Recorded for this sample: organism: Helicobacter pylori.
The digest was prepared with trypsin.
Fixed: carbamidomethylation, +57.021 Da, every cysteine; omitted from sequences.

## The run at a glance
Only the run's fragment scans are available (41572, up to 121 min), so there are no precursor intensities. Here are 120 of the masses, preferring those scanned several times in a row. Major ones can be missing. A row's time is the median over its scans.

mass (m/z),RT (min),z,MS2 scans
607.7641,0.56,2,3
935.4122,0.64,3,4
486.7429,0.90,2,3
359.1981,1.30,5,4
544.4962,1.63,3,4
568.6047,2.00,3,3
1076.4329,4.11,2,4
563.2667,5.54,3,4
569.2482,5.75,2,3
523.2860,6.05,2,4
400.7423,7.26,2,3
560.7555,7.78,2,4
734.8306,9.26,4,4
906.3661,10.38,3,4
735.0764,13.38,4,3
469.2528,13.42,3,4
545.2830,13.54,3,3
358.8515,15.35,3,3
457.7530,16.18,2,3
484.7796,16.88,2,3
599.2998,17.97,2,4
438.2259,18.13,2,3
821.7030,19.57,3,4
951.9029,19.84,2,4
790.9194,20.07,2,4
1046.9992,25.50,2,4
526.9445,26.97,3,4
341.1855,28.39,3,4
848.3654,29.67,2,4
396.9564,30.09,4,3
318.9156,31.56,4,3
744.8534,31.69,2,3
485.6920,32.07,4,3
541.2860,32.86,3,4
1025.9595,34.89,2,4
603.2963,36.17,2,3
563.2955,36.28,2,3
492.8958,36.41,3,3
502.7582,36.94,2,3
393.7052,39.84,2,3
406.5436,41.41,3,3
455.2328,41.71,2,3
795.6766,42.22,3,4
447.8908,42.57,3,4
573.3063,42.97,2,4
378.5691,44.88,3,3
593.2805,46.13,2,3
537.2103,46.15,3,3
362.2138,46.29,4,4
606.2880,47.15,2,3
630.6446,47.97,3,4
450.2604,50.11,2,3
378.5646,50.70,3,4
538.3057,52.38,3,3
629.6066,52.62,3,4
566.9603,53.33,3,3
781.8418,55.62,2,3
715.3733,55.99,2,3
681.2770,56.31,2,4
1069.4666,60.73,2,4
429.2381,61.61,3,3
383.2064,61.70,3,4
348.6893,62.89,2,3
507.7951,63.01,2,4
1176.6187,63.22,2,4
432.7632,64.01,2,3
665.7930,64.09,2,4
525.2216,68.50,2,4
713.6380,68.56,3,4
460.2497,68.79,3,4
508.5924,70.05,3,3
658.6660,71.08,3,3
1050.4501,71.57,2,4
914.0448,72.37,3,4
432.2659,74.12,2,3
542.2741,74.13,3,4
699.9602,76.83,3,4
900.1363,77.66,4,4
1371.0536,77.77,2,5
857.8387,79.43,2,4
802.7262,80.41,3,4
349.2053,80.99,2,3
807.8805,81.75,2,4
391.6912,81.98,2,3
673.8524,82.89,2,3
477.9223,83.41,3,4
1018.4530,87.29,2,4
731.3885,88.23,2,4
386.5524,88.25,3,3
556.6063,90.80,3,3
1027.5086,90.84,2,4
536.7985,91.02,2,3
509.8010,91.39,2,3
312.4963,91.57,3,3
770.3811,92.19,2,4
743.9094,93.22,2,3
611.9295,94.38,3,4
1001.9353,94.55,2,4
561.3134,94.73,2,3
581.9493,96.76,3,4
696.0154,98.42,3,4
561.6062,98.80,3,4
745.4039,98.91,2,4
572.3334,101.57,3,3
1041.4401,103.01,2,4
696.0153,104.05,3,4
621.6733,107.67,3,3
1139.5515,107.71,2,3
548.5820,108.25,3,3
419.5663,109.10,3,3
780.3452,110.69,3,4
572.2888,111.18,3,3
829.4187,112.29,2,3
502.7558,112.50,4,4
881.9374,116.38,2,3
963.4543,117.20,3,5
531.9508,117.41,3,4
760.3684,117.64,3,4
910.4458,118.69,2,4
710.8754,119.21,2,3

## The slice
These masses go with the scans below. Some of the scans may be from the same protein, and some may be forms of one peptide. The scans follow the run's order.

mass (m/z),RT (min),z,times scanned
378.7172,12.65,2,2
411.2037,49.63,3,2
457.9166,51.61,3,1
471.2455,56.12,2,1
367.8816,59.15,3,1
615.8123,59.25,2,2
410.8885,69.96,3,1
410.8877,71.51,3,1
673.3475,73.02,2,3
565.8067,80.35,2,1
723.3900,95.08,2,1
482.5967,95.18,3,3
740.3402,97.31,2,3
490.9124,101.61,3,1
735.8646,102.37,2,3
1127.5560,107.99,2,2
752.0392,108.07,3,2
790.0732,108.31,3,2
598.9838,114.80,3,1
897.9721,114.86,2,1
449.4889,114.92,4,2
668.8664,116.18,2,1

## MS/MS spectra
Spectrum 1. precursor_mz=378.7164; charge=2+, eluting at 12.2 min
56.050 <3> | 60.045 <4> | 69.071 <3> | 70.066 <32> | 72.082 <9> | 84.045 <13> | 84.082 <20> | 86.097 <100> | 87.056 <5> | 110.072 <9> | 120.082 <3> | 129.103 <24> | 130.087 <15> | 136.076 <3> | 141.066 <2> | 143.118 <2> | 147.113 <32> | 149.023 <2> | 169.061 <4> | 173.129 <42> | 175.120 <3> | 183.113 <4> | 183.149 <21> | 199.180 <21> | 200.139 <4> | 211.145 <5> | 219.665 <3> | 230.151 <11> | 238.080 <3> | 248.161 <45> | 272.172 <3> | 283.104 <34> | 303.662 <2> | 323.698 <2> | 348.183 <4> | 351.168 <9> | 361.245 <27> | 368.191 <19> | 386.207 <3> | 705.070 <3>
Peaks accounted for:
| m/z | ion |
|---|---|
| 147.113 | y1 +K |
| 248.161 | y2 +T |
| 361.245 | y3 +I |
| 169.061 | b2 +[Gln->pyro-Glu]-QG |
| 283.104 | b3 +N |
| 129.103 | y1-H2O |
| 130.087 | y1-NH3 |
| 230.151 | y2-H2O |
| 84.045 | a1 |
| 141.066 | a2 |
| 84.082 | immonium K-NH3 |
| 86.097 | immonium L/I |
| 87.056 | immonium N |
Assignment: [Gln->pyro-Glu]-QGNIITK
Confidence: near certain, 99%

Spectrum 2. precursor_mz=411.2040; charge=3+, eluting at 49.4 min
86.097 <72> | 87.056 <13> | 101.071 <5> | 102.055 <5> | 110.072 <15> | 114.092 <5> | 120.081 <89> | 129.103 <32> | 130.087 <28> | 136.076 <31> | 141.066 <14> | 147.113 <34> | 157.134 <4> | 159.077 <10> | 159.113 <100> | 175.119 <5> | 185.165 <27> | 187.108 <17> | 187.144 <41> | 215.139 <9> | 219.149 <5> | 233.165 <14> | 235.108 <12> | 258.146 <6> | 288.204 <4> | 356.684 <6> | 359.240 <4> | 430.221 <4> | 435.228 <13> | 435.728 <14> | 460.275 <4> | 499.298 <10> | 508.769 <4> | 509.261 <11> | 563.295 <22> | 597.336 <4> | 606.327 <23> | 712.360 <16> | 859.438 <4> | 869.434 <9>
Peaks accounted for:
| m/z | ion |
|---|---|
| 147.113 | y1 +K |
| 460.275 | y4 +ALE |
| 597.336 | y5 +H |
| 712.360 | y6 +N[Deamidated] |
| 356.684 | y6²⁺ |
| 859.438 | y7 +F |
| 430.221 | y7²⁺ |
| 187.108 | b2 +SV |
| 258.146 | b3 +A |
| 129.103 | y1-H2O |
| 130.087 | y1-NH3 |
| 159.113 | a2 |
| 86.097 | immonium L/I |
| 102.055 | immonium E |
| 110.072 | immonium H |
| 120.081 | immonium F |
Assignment: SVADFN[Deamidated]HALEK
Confidence: near certain, 99%

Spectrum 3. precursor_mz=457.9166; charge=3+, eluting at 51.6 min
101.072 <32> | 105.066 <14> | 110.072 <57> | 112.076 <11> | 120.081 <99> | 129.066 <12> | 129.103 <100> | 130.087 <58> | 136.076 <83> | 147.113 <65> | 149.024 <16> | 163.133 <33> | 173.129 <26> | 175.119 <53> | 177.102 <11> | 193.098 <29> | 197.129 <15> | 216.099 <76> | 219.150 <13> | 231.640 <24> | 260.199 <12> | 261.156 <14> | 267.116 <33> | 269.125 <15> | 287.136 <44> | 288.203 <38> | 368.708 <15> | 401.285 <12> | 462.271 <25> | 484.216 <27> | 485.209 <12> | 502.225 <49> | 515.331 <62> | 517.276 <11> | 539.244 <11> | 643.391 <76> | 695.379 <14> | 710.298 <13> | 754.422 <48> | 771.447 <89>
Peaks accounted for:
| m/z | ion |
|---|---|
| 175.119 | y1 +R |
| 288.203 | y2 +L |
| 401.285 | y3 +I |
| 515.331 | y4 +N |
| 643.391 | y5 +Q |
| 771.447 | y6 +Q |
| 216.099 | b2 +SQ |
| 287.136 | b3 +A |
| 502.225 | b5 +NT |
| 754.422 | y6-NH3 |
| 269.125 | b3-H2O |
| 484.216 | b5-H2O |
| 101.072 | immonium Q |
Assignment: SQANTVQQNILR
Confidence: near certain, 99%

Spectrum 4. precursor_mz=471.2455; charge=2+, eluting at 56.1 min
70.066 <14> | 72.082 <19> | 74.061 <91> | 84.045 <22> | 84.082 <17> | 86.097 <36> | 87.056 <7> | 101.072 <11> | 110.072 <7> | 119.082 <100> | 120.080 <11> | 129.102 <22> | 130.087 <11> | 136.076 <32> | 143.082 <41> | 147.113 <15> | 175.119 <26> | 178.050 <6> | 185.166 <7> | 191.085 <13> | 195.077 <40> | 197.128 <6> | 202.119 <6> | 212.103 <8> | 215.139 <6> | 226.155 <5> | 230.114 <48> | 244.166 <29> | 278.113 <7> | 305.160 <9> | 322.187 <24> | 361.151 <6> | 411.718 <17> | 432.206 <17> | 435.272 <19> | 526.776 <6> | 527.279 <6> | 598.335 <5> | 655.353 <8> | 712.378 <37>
Peaks accounted for:
| m/z | ion |
|---|---|
| 175.119 | y1 +R |
| 322.187 | y2 +F |
| 435.272 | y3 +I |
| 598.335 | y4 +Y |
| 655.353 | y5 +G |
| 712.378 | y6 +G |
| 230.114 | b2 +TQ |
| 305.160 | y2-NH3 |
| 212.103 | b2-H2O |
| 74.061 | a1 |
| 202.119 | a2 |
| 278.113 | GGY internal |
| 84.045 | immonium Q-NH3 |
| 86.097 | immonium L/I |
| 101.072 | immonium Q |
| 120.080 | immonium F |
| 136.076 | immonium Y |
Assignment: TQGGYIFR
Confidence: near certain, 99%

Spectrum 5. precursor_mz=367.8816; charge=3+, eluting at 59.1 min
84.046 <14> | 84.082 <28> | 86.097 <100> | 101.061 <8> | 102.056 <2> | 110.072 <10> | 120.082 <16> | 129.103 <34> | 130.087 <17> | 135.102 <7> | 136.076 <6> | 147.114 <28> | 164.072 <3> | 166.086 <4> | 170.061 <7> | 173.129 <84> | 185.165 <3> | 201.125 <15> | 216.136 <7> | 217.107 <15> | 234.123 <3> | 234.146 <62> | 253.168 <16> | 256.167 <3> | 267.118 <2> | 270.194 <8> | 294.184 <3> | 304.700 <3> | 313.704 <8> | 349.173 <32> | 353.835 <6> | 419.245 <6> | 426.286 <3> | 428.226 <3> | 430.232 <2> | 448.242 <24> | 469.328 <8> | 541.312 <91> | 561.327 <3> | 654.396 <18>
Peaks accounted for:
| m/z | ion |
|---|---|
| 147.114 | y1 +K |
| 234.146 | y2 +S |
| 349.173 | y3 +D |
| 448.242 | y4 +V |
| 561.327 | y5 +I |
| 270.194 | b2 +IR |
| 426.286 | b4 +VG |
| 541.312 | b5 +D |
| 654.396 | b6 +I |
| 129.103 | y1-H2O |
| 130.087 | y1-NH3 |
| 216.136 | y2-H2O |
| 166.086 | y3-H2O²⁺ |
| 430.232 | y4-H2O |
| 253.168 | b2-NH3 |
| 428.226 | RVGD internal |
| 84.082 | immonium K-NH3 |
| 86.097 | immonium L/I |
Assignment: IRVGDIVDSK
Confidence: near certain, 99%

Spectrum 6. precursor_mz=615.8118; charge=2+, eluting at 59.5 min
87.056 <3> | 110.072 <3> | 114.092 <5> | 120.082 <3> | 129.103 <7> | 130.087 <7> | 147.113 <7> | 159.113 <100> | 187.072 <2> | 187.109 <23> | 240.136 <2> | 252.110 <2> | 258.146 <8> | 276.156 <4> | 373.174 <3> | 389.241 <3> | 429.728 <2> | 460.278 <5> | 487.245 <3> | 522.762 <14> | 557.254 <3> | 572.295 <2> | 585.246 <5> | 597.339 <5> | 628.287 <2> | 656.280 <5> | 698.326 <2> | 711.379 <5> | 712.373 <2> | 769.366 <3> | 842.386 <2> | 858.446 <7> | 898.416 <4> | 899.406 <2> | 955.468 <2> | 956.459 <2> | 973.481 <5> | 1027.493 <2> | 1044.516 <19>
Relative to scan 2, this peptide measures about 0.98 Da lighter. The peaks in common include scan 2's b2, b3, y1, y4 and y5. Moved by the same mass, divided by the ion's charge: that scan's y6 to 711.379, y7 to 858.446, y7²⁺ to 429.728.
Peaks accounted for:
| m/z | ion |
|---|---|
| 147.113 | y1 +K |
| 276.156 | y2 +E |
| 389.241 | y3 +L |
| 460.278 | y4 +A |
| 597.339 | y5 +H |
| 711.379 | y6 +N |
| 858.446 | y7 +F |
| 429.728 | y7²⁺ |
| 973.481 | y8 +D |
| 487.245 | y8²⁺ |
| 1044.516 | y9 +A |
| 522.762 | y9²⁺ |
| 572.295 | y10²⁺ +V |
| 187.109 | b2 +SV |
| 258.146 | b3 +A |
| 373.174 | b4 +D |
| 842.386 | b8 |
| 955.468 | b9 +L |
| 129.103 | y1-H2O |
| 130.087 | y1-NH3 |
| 956.459 | y8-NH3 |
| 1027.493 | y9-NH3 |
| 240.136 | b3-H2O |
| 159.113 | a2 |
| 187.072 | AD internal |
| 252.110 | NH internal |
| 87.056 | immonium N |
| 110.072 | immonium H |
| 120.082 | immonium F |
Assignment: SVADFNHALEK
Confidence: near certain, 99%

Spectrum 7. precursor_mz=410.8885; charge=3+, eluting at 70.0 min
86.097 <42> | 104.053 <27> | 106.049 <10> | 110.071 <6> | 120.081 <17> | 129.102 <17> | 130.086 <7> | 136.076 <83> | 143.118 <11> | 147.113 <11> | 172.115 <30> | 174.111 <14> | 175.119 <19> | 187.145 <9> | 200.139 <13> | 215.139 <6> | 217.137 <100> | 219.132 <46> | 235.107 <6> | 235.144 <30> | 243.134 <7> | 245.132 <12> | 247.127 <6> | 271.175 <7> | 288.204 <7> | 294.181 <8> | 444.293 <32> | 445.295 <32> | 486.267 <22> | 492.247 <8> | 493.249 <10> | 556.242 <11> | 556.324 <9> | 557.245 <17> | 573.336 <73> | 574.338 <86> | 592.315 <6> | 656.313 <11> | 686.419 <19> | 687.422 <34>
Peaks accounted for:
| m/z | ion |
|---|---|
| 147.113 | y1 +K |
| 486.267 | y4 +PNQ |
| 129.102 | y1-H2O |
| 130.086 | y1-NH3 |
| 200.139 | a2 |
| 86.097 | immonium L/I |
| 104.053 | immonium M |
Assignment: NLIGSM[Oxidation]LPNQK
Confidence: toss-up, 60%
Could also be: something else - toss-up, 40%

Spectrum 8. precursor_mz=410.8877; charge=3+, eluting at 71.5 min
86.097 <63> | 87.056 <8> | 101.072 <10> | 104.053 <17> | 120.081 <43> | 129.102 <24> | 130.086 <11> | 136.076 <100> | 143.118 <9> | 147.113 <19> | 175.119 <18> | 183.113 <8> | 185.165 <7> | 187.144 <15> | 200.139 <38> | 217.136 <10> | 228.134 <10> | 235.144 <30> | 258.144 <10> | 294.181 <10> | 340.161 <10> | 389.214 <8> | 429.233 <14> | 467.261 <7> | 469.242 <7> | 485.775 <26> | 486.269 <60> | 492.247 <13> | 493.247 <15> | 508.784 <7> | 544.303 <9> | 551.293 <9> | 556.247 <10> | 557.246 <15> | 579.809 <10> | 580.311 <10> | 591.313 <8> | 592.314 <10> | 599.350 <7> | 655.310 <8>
Peaks accounted for:
| m/z | ion |
|---|---|
| 147.113 | y1 +K |
| 389.214 | y3 +NQ |
| 486.269 | y4 +P |
| 599.350 | y5 +L |
| 228.134 | b2 +NL |
| 129.102 | y1-H2O |
| 130.086 | y1-NH3 |
| 258.144 | y2-NH3 |
| 469.242 | y4-NH3 |
| 467.261 | b5-H2O |
| 87.056 | a1 |
| 200.139 | a2 |
| 340.161 | PNQ internal |
| 86.097 | immonium L/I |
| 101.072 | immonium Q |
| 104.053 | immonium M |
Assignment: NLIGSM[Oxidation]LPNQK
Confidence: near certain, 99%

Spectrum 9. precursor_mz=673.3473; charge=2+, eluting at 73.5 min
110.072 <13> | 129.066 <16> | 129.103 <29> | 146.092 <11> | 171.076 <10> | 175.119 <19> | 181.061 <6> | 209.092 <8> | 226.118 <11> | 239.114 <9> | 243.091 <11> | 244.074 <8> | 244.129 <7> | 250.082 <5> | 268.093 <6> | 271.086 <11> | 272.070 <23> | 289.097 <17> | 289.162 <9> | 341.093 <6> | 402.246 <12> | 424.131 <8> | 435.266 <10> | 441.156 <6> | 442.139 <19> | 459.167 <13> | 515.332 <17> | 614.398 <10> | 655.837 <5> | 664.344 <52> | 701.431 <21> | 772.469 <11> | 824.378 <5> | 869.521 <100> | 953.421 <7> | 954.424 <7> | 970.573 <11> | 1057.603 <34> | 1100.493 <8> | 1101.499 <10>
Peaks accounted for:
| m/z | ion |
|---|---|
| 175.119 | y1 +R |
| 289.162 | y2 +N |
| 402.246 | y3 +I |
| 515.332 | y4 +I |
| 614.398 | y5 +V |
| 701.431 | y6 +S |
| 772.469 | y7 +A |
| 869.521 | y8 +P |
| 435.266 | y8²⁺ |
| 970.573 | y9 +T |
| 1057.603 | y10 +S |
| 289.097 | b2 +QC |
| 271.086 | b2-H2O |
| 272.070 | b2-NH3 |
| 459.167 | b4-H2O |
| 664.344 | p-H2O²⁺ |
Assignment: QCSTPASVIINR
Confidence: near certain, 99%

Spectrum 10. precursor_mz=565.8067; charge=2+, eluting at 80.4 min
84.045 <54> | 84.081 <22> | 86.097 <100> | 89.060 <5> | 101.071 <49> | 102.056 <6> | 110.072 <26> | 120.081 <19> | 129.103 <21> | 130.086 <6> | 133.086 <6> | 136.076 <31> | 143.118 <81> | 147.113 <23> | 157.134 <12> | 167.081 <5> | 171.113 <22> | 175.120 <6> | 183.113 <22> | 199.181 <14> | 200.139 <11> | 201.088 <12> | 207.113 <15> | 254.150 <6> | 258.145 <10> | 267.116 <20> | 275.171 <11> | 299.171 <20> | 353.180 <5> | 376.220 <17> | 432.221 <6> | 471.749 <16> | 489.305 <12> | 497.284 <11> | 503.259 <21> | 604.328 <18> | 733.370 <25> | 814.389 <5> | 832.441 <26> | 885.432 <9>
Peaks accounted for:
| m/z | ion |
|---|---|
| 147.113 | y1 +K |
| 275.171 | y2 +Q |
| 376.220 | y3 +T |
| 489.305 | y4 +L |
| 604.328 | y5 +D |
| 733.370 | y6 +E |
| 832.441 | y7 +V |
| 171.113 | b2 +GL |
| 299.171 | b3 +Q |
| 129.103 | y1-H2O |
| 130.086 | y1-NH3 |
| 258.145 | y2-NH3 |
| 471.749 | y8-H2O²⁺ |
| 143.118 | a2 |
| 84.045 | immonium E-H2O |
| 84.081 | immonium K-NH3 |
| 86.097 | immonium L/I |
| 101.071 | immonium Q |
| 102.056 | immonium E |
Assignment: GLQVEDLTQK
Confidence: near certain, 99%

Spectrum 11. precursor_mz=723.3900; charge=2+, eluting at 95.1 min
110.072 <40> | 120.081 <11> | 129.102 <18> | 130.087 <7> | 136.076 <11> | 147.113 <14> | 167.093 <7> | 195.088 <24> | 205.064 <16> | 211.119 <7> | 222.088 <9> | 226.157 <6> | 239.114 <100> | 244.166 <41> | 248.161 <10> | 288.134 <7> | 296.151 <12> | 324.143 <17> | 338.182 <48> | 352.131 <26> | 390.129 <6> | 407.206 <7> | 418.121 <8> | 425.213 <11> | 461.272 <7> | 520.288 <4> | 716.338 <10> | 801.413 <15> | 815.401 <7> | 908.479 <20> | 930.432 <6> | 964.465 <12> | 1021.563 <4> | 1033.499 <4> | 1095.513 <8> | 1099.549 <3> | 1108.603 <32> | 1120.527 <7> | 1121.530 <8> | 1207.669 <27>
Peaks accounted for:
| m/z | ion |
|---|---|
| 147.113 | y1 +K |
| 248.161 | y2 +T |
| 461.272 | y4 +NV |
| 908.479 | y8 |
| 1021.563 | y9 +L |
| 1108.603 | y10 +S |
| 1207.669 | y11 +V |
| 239.114 | b2 +TH |
| 338.182 | b3 +V |
| 425.213 | b4 +S |
| 1099.549 | b10 |
| 129.102 | y1-H2O |
| 130.087 | y1-NH3 |
| 407.206 | b4-H2O |
| 520.288 | b5-H2O |
| 211.119 | a2 |
| 110.072 | immonium H |
| 136.076 | immonium Y |
Assignment: THVSLGYNLNVTK
Confidence: near certain, 99%

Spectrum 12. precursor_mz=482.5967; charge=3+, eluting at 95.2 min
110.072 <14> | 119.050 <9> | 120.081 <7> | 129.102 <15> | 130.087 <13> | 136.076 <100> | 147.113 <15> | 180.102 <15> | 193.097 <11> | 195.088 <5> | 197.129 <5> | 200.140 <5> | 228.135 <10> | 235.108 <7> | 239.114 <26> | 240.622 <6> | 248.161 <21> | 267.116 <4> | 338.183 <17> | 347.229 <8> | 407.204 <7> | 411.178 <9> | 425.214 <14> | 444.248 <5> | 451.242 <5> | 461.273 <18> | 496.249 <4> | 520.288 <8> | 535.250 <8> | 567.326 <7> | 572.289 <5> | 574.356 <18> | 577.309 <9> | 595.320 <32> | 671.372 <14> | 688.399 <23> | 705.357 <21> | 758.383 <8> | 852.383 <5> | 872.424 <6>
The same neutral mass as scan 11, at another charge and at about the same time. Shared peaks include that scan's b2, b3, b4, y1, y2 and y4.
Peaks accounted for:
| m/z | ion |
|---|---|
| 147.113 | y1 +K |
| 248.161 | y2 +T |
| 347.229 | y3 +V |
| 461.273 | y4 +N |
| 574.356 | y5 +L |
| 688.399 | y6 +N |
| 239.114 | b2 +TH |
| 338.183 | b3 +V |
| 425.214 | b4 +S |
| 595.320 | b6 +LG |
| 758.383 | b7 +Y |
| 872.424 | b8 +N |
| 129.102 | y1-H2O |
| 130.087 | y1-NH3 |
| 444.248 | y4-NH3 |
| 671.372 | y6-NH3 |
| 407.204 | b4-H2O |
| 520.288 | b5-H2O |
| 577.309 | b6-H2O |
| 567.326 | a6 |
| 200.140 | NL-CO internal |
| 228.135 | NL internal |
| 110.072 | immonium H |
| 136.076 | immonium Y |
Assignment: THVSLGYNLNVTK
Confidence: near certain, 99%

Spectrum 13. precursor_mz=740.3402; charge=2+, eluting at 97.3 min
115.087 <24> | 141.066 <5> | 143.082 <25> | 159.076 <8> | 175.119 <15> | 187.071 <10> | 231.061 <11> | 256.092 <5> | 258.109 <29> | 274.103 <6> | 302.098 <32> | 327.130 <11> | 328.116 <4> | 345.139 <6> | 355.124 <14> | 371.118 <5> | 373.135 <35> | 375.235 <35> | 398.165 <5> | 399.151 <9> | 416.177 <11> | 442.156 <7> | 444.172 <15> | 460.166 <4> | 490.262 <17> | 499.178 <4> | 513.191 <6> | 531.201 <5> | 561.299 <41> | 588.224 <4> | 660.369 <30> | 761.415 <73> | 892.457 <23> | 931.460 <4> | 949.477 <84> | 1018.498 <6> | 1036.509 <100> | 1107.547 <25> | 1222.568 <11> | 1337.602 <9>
Peaks accounted for:
| m/z | ion |
|---|---|
| 175.119 | y1 +R |
| 375.235 | y3 +SL |
| 490.262 | y4 +D |
| 561.299 | y5 +A |
| 660.369 | y6 +V |
| 761.415 | y7 +T |
| 892.457 | y8 +M |
| 949.477 | y9 +G |
| 1036.509 | y10 +S |
| 1107.547 | y11 +A |
| 1222.568 | y12 +D |
| 1337.602 | y13 +D |
| 143.082 | b2 +AA |
| 258.109 | b3 +D |
| 373.135 | b4 +D |
| 444.172 | b5 +A |
| 531.201 | b6 +S |
| 588.224 | b7 +G |
| 931.460 | y9-H2O |
| 1018.498 | y10-H2O |
| 355.124 | b4-H2O |
| 513.191 | b6-H2O |
| 115.087 | a2 |
| 345.139 | a4 |
| 416.177 | a5 |
| 141.066 | AS-H2O internal |
| 159.076 | AS internal |
| 187.071 | AD internal |
| 231.061 | DD internal |
| 256.092 | DAS-H2O internal |
| 274.103 | DAS internal |
| 302.098 | ADD internal |
Assignment: AADDASGMTVADSLR
Confidence: near certain, 99%

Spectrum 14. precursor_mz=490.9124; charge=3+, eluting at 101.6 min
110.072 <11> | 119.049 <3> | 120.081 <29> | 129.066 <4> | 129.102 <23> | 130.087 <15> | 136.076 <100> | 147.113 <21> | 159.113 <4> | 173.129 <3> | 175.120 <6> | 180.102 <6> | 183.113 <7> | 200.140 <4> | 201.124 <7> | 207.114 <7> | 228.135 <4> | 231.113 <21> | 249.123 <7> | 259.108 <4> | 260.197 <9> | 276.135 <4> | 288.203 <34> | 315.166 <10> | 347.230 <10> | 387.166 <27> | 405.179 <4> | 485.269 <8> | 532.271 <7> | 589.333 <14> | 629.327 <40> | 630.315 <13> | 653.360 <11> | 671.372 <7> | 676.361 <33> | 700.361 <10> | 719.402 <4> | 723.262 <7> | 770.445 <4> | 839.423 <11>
Peaks accounted for:
| m/z | ion |
|---|---|
| 147.113 | y1 +K |
| 260.197 | y2 +I |
| 347.230 | y3 +S |
| 589.333 | y5 +NQ |
| 676.361 | y6 +S |
| 839.423 | y7 +Y |
| 405.179 | b3 +EFQ |
| 129.102 | y1-H2O |
| 130.087 | y1-NH3 |
| 259.108 | b2-H2O |
| 387.166 | b3-H2O |
| 249.123 | a2 |
| 129.066 | GA internal |
| 173.129 | SI-CO internal |
| 183.113 | SI-H2O internal |
| 200.140 | QV-CO internal |
| 201.124 | SI internal |
| 228.135 | QV internal |
| 276.135 | FQ internal |
| 120.081 | immonium F |
| 136.076 | immonium Y |
Assignment: EFQVGAYSNQSIK
Confidence: near certain, 99%
Probably mixed in: KGDALVSVAPEDLR [z=3] - y1 175.120, y2 288.203, b5 485.269, y4 532.271, y5 629.327, b7 671.372, y6 700.361, b8 770.445

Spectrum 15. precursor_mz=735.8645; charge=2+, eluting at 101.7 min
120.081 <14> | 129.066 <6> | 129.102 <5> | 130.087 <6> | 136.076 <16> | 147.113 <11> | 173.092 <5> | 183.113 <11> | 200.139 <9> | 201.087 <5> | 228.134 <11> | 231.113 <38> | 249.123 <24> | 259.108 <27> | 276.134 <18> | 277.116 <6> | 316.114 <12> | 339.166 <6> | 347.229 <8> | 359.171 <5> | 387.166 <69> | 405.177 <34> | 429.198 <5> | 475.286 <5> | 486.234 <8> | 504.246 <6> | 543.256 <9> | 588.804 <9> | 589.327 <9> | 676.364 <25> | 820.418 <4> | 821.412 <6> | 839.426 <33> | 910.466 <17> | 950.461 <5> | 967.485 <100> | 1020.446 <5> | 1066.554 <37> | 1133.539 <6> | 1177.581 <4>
Same neutral mass as scan 14, in a different charge state and at about the same time. Recurring here: that scan's b3, y1, y3, y5, y6 and y7.
Peaks accounted for:
| m/z | ion |
|---|---|
| 147.113 | y1 +K |
| 347.229 | y3 +SI |
| 475.286 | y4 +Q |
| 589.327 | y5 +N |
| 676.364 | y6 +S |
| 839.426 | y7 +Y |
| 910.466 | y8 +A |
| 967.485 | y9 +G |
| 1066.554 | y10 +V |
| 277.116 | b2 +EF |
| 405.177 | b3 +Q |
| 504.246 | b4 +V |
| 129.102 | y1-H2O |
| 130.087 | y1-NH3 |
| 821.412 | y7-H2O |
| 950.461 | y9-NH3 |
| 1177.581 | y11-NH3 |
| 588.804 | y11-H2O²⁺ |
| 259.108 | b2-H2O |
| 387.166 | b3-H2O |
| 486.234 | b4-H2O |
| 543.256 | b5-H2O |
| 249.123 | a2 |
| 129.066 | GA internal |
| 200.139 | QV-CO internal |
| 228.134 | QV internal |
| 276.134 | FQ internal |
| 120.081 | immonium F |
| 136.076 | immonium Y |
Assignment: EFQVGAYSNQSIK
Confidence: near certain, 99%

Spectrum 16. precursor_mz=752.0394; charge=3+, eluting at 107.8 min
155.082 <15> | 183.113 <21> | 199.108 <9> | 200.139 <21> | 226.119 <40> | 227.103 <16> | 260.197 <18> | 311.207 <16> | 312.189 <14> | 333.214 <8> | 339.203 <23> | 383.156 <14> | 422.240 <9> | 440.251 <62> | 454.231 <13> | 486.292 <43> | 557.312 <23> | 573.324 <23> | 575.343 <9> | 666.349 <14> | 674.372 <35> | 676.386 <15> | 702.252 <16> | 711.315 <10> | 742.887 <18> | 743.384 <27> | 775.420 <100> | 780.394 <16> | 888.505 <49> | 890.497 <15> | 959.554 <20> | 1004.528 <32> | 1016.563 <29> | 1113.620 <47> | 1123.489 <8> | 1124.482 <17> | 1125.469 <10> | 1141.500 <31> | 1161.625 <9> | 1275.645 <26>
Peaks accounted for:
| m/z | ion |
|---|---|
| 260.197 | y2 +IK |
| 486.292 | y4 +PE |
| 573.324 | y5 +S |
| 674.372 | y6 +T |
| 775.420 | y7 +T |
| 888.505 | y8 +I |
| 1016.563 | y10 +GA |
| 1113.620 | y11 +P |
| 557.312 | y11²⁺ |
| 199.108 | b2 +TP |
| 312.189 | b3 +L |
| 440.251 | b4 +Q |
| 666.349 | b6 +PE |
| 780.394 | b7 +N |
| 1141.500 | b10 +CSN |
| 422.240 | b4-H2O |
| 1123.489 | b10-H2O |
| 155.082 | PG internal |
| 226.119 | QP internal |
| 227.103 | PE internal |
| 339.203 | PLQ internal |
| 702.252 | PENCSN internal |
Assignment: TPLQPENCSNPGAITTSPEIK
Confidence: near certain, 99%
Probably mixed in: QVDGVNDVTLESVK [z=2] - y3 333.214, y5 575.343, y6 676.386, y9 1004.528, y12 1275.645

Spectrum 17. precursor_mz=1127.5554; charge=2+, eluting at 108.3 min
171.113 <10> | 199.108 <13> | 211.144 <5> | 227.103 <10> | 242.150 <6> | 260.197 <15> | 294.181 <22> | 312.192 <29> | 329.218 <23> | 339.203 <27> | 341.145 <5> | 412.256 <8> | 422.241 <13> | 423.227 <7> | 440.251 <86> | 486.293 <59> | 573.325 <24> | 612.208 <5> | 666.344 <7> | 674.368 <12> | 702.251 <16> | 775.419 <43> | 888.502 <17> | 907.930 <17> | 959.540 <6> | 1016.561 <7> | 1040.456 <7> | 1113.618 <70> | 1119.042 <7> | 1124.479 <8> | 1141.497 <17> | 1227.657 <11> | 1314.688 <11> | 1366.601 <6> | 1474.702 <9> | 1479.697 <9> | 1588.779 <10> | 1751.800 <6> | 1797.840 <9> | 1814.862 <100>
Same neutral mass as scan 16, in a different charge state and at about the same time. Shared peaks include scan 16's y2, y4, y5, y6, y7, y8, y10 and y11.
Peaks accounted for:
| m/z | ion |
|---|---|
| 260.197 | y2 +IK |
| 486.293 | y4 +PE |
| 573.325 | y5 +S |
| 674.368 | y6 +T |
| 775.419 | y7 +T |
| 888.502 | y8 +I |
| 959.540 | y9 +A |
| 1016.561 | y10 +G |
| 1113.618 | y11 +P |
| 1227.657 | y12 +N |
| 1314.688 | y13 +S |
| 1588.779 | y15 +NC |
| 1814.862 | y17 +PE |
| 907.930 | y17²⁺ |
| 199.108 | b2 +TP |
| 312.192 | b3 +L |
| 440.251 | b4 +Q |
| 666.344 | b6 +PE |
| 1141.497 | b10 |
| 1366.601 | b13 +PGA |
| 1479.697 | b14 +I |
| 1797.840 | y17-NH3 |
| 294.181 | b3-H2O |
| 422.241 | b4-H2O |
| 423.227 | b4-NH3 |
| 1124.479 | b10-NH3 |
| 1751.800 | b17-NH3 |
| 171.113 | a2 |
| 412.256 | a4 |
| 1119.042 | p-NH3²⁺ |
| 211.144 | PL internal |
| 227.103 | PE internal |
| 242.150 | LQ internal |
| 339.203 | PLQ internal |
| 341.145 | PEN internal |
| 702.251 | PENCSN internal |
Assignment: TPLQPENCSNPGAITTSPEIK
Confidence: near certain, 99%

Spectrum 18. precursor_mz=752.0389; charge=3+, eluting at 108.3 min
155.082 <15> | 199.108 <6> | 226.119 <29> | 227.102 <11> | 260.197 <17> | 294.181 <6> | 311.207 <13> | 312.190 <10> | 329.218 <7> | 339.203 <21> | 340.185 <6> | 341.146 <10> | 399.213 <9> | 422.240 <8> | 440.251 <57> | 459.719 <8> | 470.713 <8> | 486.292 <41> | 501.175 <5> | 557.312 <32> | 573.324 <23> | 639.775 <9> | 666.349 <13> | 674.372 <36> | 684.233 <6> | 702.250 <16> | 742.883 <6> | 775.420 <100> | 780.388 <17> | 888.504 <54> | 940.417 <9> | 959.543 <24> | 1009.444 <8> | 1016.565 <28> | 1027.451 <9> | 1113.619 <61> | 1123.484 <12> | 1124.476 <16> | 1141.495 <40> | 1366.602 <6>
The same neutral mass as scan 17, in a different charge state and at about the same time. Recurring here: scan 17's y4, y5, y6, y7, y8, y9, y10 and y11.
Peaks accounted for:
| m/z | ion |
|---|---|
| 260.197 | y2 +IK |
| 486.292 | y4 +PE |
| 573.324 | y5 +S |
| 674.372 | y6 +T |
| 775.420 | y7 +T |
| 888.504 | y8 +I |
| 959.543 | y9 +A |
| 1016.565 | y10 +G |
| 1113.619 | y11 +P |
| 557.312 | y11²⁺ |
| 199.108 | b2 +TP |
| 312.190 | b3 +L |
| 440.251 | b4 +Q |
| 666.349 | b6 +PE |
| 780.388 | b7 +N |
| 940.417 | b8 +C |
| 1027.451 | b9 +S |
| 1141.495 | b10 +N |
| 1366.602 | b13 +PGA |
| 294.181 | b3-H2O |
| 422.240 | b4-H2O |
| 1009.444 | b9-H2O |
| 1123.484 | b10-H2O |
| 1124.476 | b10-NH3 |
| 155.082 | PG internal |
| 226.119 | QP internal |
| 227.102 | PE internal |
| 339.203 | PLQ internal |
| 340.185 | PEI internal |
| 341.146 | PEN internal |
| 501.175 | PENC internal |
| 702.250 | PENCSN internal |
Assignment: TPLQPENCSNPGAITTSPEIK
Confidence: near certain, 98%

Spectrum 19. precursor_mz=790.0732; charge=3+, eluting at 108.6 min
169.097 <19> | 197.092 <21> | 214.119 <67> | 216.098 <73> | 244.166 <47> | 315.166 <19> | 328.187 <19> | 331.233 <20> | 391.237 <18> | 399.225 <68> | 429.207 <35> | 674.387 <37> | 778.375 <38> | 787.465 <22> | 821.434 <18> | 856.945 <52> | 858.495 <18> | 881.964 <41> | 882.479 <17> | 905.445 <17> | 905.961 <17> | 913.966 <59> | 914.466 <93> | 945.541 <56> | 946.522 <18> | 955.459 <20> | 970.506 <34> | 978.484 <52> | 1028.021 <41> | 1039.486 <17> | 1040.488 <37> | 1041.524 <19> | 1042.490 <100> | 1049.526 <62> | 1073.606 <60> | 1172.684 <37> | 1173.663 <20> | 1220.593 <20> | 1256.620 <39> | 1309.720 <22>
Peaks accounted for:
| m/z | ion |
|---|---|
| 331.233 | y3 +ALK |
| 674.387 | y6 +TQN |
| 787.465 | y7 +L |
| 858.495 | y8 +A |
| 945.541 | y9 +S |
| 1073.606 | y10 +Q |
| 1172.684 | y11 +V |
| 1309.720 | y12 +H |
| 821.434 | y15²⁺ +M[Oxidation]NA |
| 856.945 | y16²⁺ +A |
| 913.966 | y17²⁺ +N |
| 970.506 | y18²⁺ +I |
| 214.119 | b2 +VN |
| 315.166 | b3 +T |
| 429.207 | b4 +N |
| 881.964 | y17-CH4SO²⁺ |
| 905.445 | y17-NH3²⁺ |
| 197.092 | b2-NH3 |
| 914.466 | y17²⁺ 13C |
Assignment: VNTNINAM[Oxidation]NAHVQSALTQNALK
Confidence: near certain, 99%

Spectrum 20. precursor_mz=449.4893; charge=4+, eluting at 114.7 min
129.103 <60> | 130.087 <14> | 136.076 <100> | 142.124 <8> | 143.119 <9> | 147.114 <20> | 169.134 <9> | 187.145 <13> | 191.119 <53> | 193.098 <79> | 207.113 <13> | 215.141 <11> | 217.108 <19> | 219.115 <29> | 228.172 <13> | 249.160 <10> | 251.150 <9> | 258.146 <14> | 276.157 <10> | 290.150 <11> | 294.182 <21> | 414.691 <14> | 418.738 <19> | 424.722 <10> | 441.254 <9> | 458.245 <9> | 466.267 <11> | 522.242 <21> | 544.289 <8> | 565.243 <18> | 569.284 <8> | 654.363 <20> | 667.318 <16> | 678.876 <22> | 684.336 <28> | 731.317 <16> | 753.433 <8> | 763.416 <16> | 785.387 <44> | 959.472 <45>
Peaks accounted for:
| m/z | ion |
|---|---|
| 147.114 | y1 +K |
| 276.157 | y2 +E |
| 959.472 | y8 |
| 544.289 | y9²⁺ +K |
| 678.876 | y12²⁺ +AVV |
| 418.738 | b8²⁺ |
| 129.103 | y1-H2O |
| 130.087 | y1-NH3 |
| 258.146 | y2-H2O |
| 193.098 | a2 |
| 290.150 | AFA internal |
| 136.076 | immonium Y |
Assignment: GYAFAVVKPDLDKDEK
Confidence: very likely, 90%

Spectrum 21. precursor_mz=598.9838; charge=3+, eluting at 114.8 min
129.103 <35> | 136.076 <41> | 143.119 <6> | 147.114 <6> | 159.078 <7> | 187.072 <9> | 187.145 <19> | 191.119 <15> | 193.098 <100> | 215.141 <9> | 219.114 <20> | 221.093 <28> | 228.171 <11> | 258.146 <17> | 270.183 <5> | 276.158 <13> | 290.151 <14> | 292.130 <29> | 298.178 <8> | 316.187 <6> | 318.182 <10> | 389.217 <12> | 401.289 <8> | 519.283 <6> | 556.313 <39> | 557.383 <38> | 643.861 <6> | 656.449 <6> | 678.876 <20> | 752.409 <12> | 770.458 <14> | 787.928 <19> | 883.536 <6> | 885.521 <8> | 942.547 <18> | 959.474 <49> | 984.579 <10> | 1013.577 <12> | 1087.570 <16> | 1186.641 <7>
The same neutral mass as scan 20, in a different charge state and at about the same time. The peaks in common include that scan's y1, y2, y8 and y12²⁺.
Peaks accounted for:
| m/z | ion |
|---|---|
| 147.114 | y1 +K |
| 276.158 | y2 +E |
| 519.283 | y4 +KD |
| 959.474 | y8 |
| 1087.570 | y9 +K |
| 1186.641 | y10 +V |
| 678.876 | y12²⁺ +AV |
| 752.409 | y13²⁺ +F |
| 787.928 | y14²⁺ +A |
| 221.093 | b2 +GY |
| 292.130 | b3 +A |
| 129.103 | y1-H2O |
| 258.146 | y2-H2O |
| 193.098 | a2 |
| 191.119 | AF-CO internal |
| 219.114 | AF internal |
| 228.171 | VK internal |
| 270.183 | AVV internal |
| 290.151 | AFA internal |
| 318.182 | FAV internal |
| 389.217 | AFAV internal |
| 136.076 | immonium Y |
Assignment: GYAFAVVKPDLDKDEK
Confidence: near certain, 99%

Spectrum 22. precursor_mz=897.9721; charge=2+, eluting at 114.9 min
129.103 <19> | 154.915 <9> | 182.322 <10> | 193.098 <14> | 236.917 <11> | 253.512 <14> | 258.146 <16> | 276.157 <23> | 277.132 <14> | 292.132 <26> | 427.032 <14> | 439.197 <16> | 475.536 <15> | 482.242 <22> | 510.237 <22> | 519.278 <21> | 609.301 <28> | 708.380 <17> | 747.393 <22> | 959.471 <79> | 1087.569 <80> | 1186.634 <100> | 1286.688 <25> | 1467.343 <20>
Same neutral mass as scan 21, in a different charge state and at about the same time. Shared peaks include scan 21's b3, y2, y4, y8, y9 and y10.
Peaks accounted for:
| m/z | ion |
|---|---|
| 276.157 | y2 +EK |
| 519.278 | y4 +KD |
| 747.393 | y6 +LD |
| 959.471 | y8 +PD |
| 1087.569 | y9 +K |
| 1186.634 | y10 +V |
| 292.132 | b3 +GYA |
| 439.197 | b4 +F |
| 510.237 | b5 +A |
| 609.301 | b6 +V |
| 708.380 | b7 +V |
| 129.103 | y1-H2O |
| 258.146 | y2-H2O |
| 193.098 | a2 |
| 482.242 | a5 |
Assignment: GYAFAVVKPDLDKDEK
Confidence: very likely, 90%

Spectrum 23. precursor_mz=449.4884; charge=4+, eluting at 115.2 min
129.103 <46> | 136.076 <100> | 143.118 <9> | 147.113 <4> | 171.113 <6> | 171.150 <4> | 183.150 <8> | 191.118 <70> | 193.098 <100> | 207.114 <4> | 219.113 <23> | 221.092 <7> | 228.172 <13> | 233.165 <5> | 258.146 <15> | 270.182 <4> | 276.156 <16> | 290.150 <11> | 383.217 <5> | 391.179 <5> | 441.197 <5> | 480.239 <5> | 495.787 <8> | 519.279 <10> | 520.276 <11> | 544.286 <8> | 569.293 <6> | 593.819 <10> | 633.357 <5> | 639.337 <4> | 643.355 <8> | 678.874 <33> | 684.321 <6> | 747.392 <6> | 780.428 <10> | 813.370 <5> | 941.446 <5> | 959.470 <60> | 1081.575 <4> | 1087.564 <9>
The same precursor as scan 20. The peaks in common include scan 20's y1, y2, y8, y9²⁺ and y12²⁺.
Peaks accounted for:
| m/z | ion |
|---|---|
| 147.113 | y1 +K |
| 276.156 | y2 +E |
| 391.179 | y3 +D |
| 519.279 | y4 +K |
| 747.392 | y6 +LD |
| 959.470 | y8 +PD |
| 480.239 | y8²⁺ |
| 1087.564 | y9 +K |
| 544.286 | y9²⁺ |
| 593.819 | y10²⁺ +V |
| 643.355 | y11²⁺ +V |
| 678.874 | y12²⁺ +A |
| 221.092 | b2 +GY |
| 129.103 | y1-H2O |
| 258.146 | y2-H2O |
| 193.098 | a2 |
| 143.118 | AV-CO internal |
| 171.113 | AV internal |
| 191.118 | AF-CO internal |
| 219.113 | AF internal |
| 228.172 | VK internal |
| 270.182 | AVV internal |
| 290.150 | AFA internal |
| 441.197 | PDLD internal |
| 569.293 | PDLDK internal |
| 684.321 | PDLDKD internal |
| 136.076 | immonium Y |
Assignment: GYAFAVVKPDLDKDEK
Confidence: near certain, 99%
Probably mixed in: SESGVINDPIFIHAHR [z=4] - y3 383.217, y4 520.276, y5 633.357, y6 780.428

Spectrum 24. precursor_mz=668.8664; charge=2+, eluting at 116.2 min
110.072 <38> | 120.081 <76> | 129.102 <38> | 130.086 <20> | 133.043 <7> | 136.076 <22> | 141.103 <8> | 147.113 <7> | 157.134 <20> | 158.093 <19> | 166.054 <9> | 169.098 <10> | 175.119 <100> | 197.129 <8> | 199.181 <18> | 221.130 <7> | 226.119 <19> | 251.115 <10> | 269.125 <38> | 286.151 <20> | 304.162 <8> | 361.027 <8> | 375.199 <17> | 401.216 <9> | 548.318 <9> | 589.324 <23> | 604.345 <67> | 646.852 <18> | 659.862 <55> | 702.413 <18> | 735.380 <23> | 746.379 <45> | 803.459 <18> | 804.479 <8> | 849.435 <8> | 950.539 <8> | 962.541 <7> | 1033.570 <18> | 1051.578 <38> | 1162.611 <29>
Peaks accounted for:
| m/z | ion |
|---|---|
| 175.119 | y1 +R |
| 304.162 | y2 +E |
| 375.199 | y3 +A |
| 589.324 | y5 +TL |
| 702.413 | y6 +L |
| 803.459 | y7 +T |
| 950.539 | y8 +F |
| 1051.578 | y9 +T |
| 604.345 | y10²⁺ +R |
| 286.151 | b2 +ER |
| 849.435 | b7 |
| 962.541 | b8 +L |
| 1033.570 | b9 +A |
| 1162.611 | b10 +E |
| 158.093 | y1-NH3 |
| 269.125 | b2-NH3 |
| 659.862 | p-H2O²⁺ |
| 120.081 | immonium F |
Assignment: ERTFTLTLAER
Confidence: near certain, 99%

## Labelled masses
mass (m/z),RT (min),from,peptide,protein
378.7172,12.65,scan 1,[Gln->pyro-Glu]-QGNIITK,htrA
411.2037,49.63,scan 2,SVADFN[Deamidated]HALEK,htrA
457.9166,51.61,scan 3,SQANTVQQNILR,flaA
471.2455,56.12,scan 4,TQGGYIFR,bamA
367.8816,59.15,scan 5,IRVGDIVDSK,bamA
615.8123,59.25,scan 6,SVADFNHALEK,htrA
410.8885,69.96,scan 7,NLIGSM[Oxidation]LPNQK (uncertain),"htrA, if the peptide is right"
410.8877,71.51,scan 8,NLIGSM[Oxidation]LPNQK,htrA
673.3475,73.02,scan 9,QCSTPASVIINR,bamA
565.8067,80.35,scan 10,GLQVEDLTQK,htrA
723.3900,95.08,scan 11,THVSLGYNLNVTK,bamA
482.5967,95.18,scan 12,THVSLGYNLNVTK,bamA
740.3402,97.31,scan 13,AADDASGMTVADSLR,flaA
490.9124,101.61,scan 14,EFQVGAYSNQSIK,flaA
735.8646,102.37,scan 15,EFQVGAYSNQSIK,flaA
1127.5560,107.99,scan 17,TPLQPENCSNPGAITTSPEIK,a variant or close relative of bamA
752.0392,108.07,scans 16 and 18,TPLQPENCSNPGAITTSPEIK,a variant or close relative of bamA
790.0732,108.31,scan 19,VNTNINAM[Oxidation]NAHVQSALTQNALK,flaA
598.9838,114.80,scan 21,GYAFAVVKPDLDKDEK,bamA
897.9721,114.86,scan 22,GYAFAVVKPDLDKDEK,bamA
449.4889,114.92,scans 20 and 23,GYAFAVVKPDLDKDEK,bamA
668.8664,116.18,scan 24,ERTFTLTLAER,htrA

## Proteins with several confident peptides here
- Scans 1, 2, 6, 8, 10 and 24: 5 peptides of HtrA (htrA, A0A5P6A791). These scans cover residues 336-346, 357-367, 388-397, 429-435 and 443-453 of its 476 residues. Scan 7 may belong here too.
- Scans 3, 13, 14, 15 and 19: 4 peptides of Flagellin A (flaA, P0A0S1). These scans cover residues 5-26, 41-55, 146-158 and 496-507 of its 510 residues.
- Scans 4, 5, 9, 11, 12, 16, 17, 18, 20, 21, 22 and 23: 6 peptides of Outer membrane protein assembly factor BamA (bamA, O25369) or of its close relatives.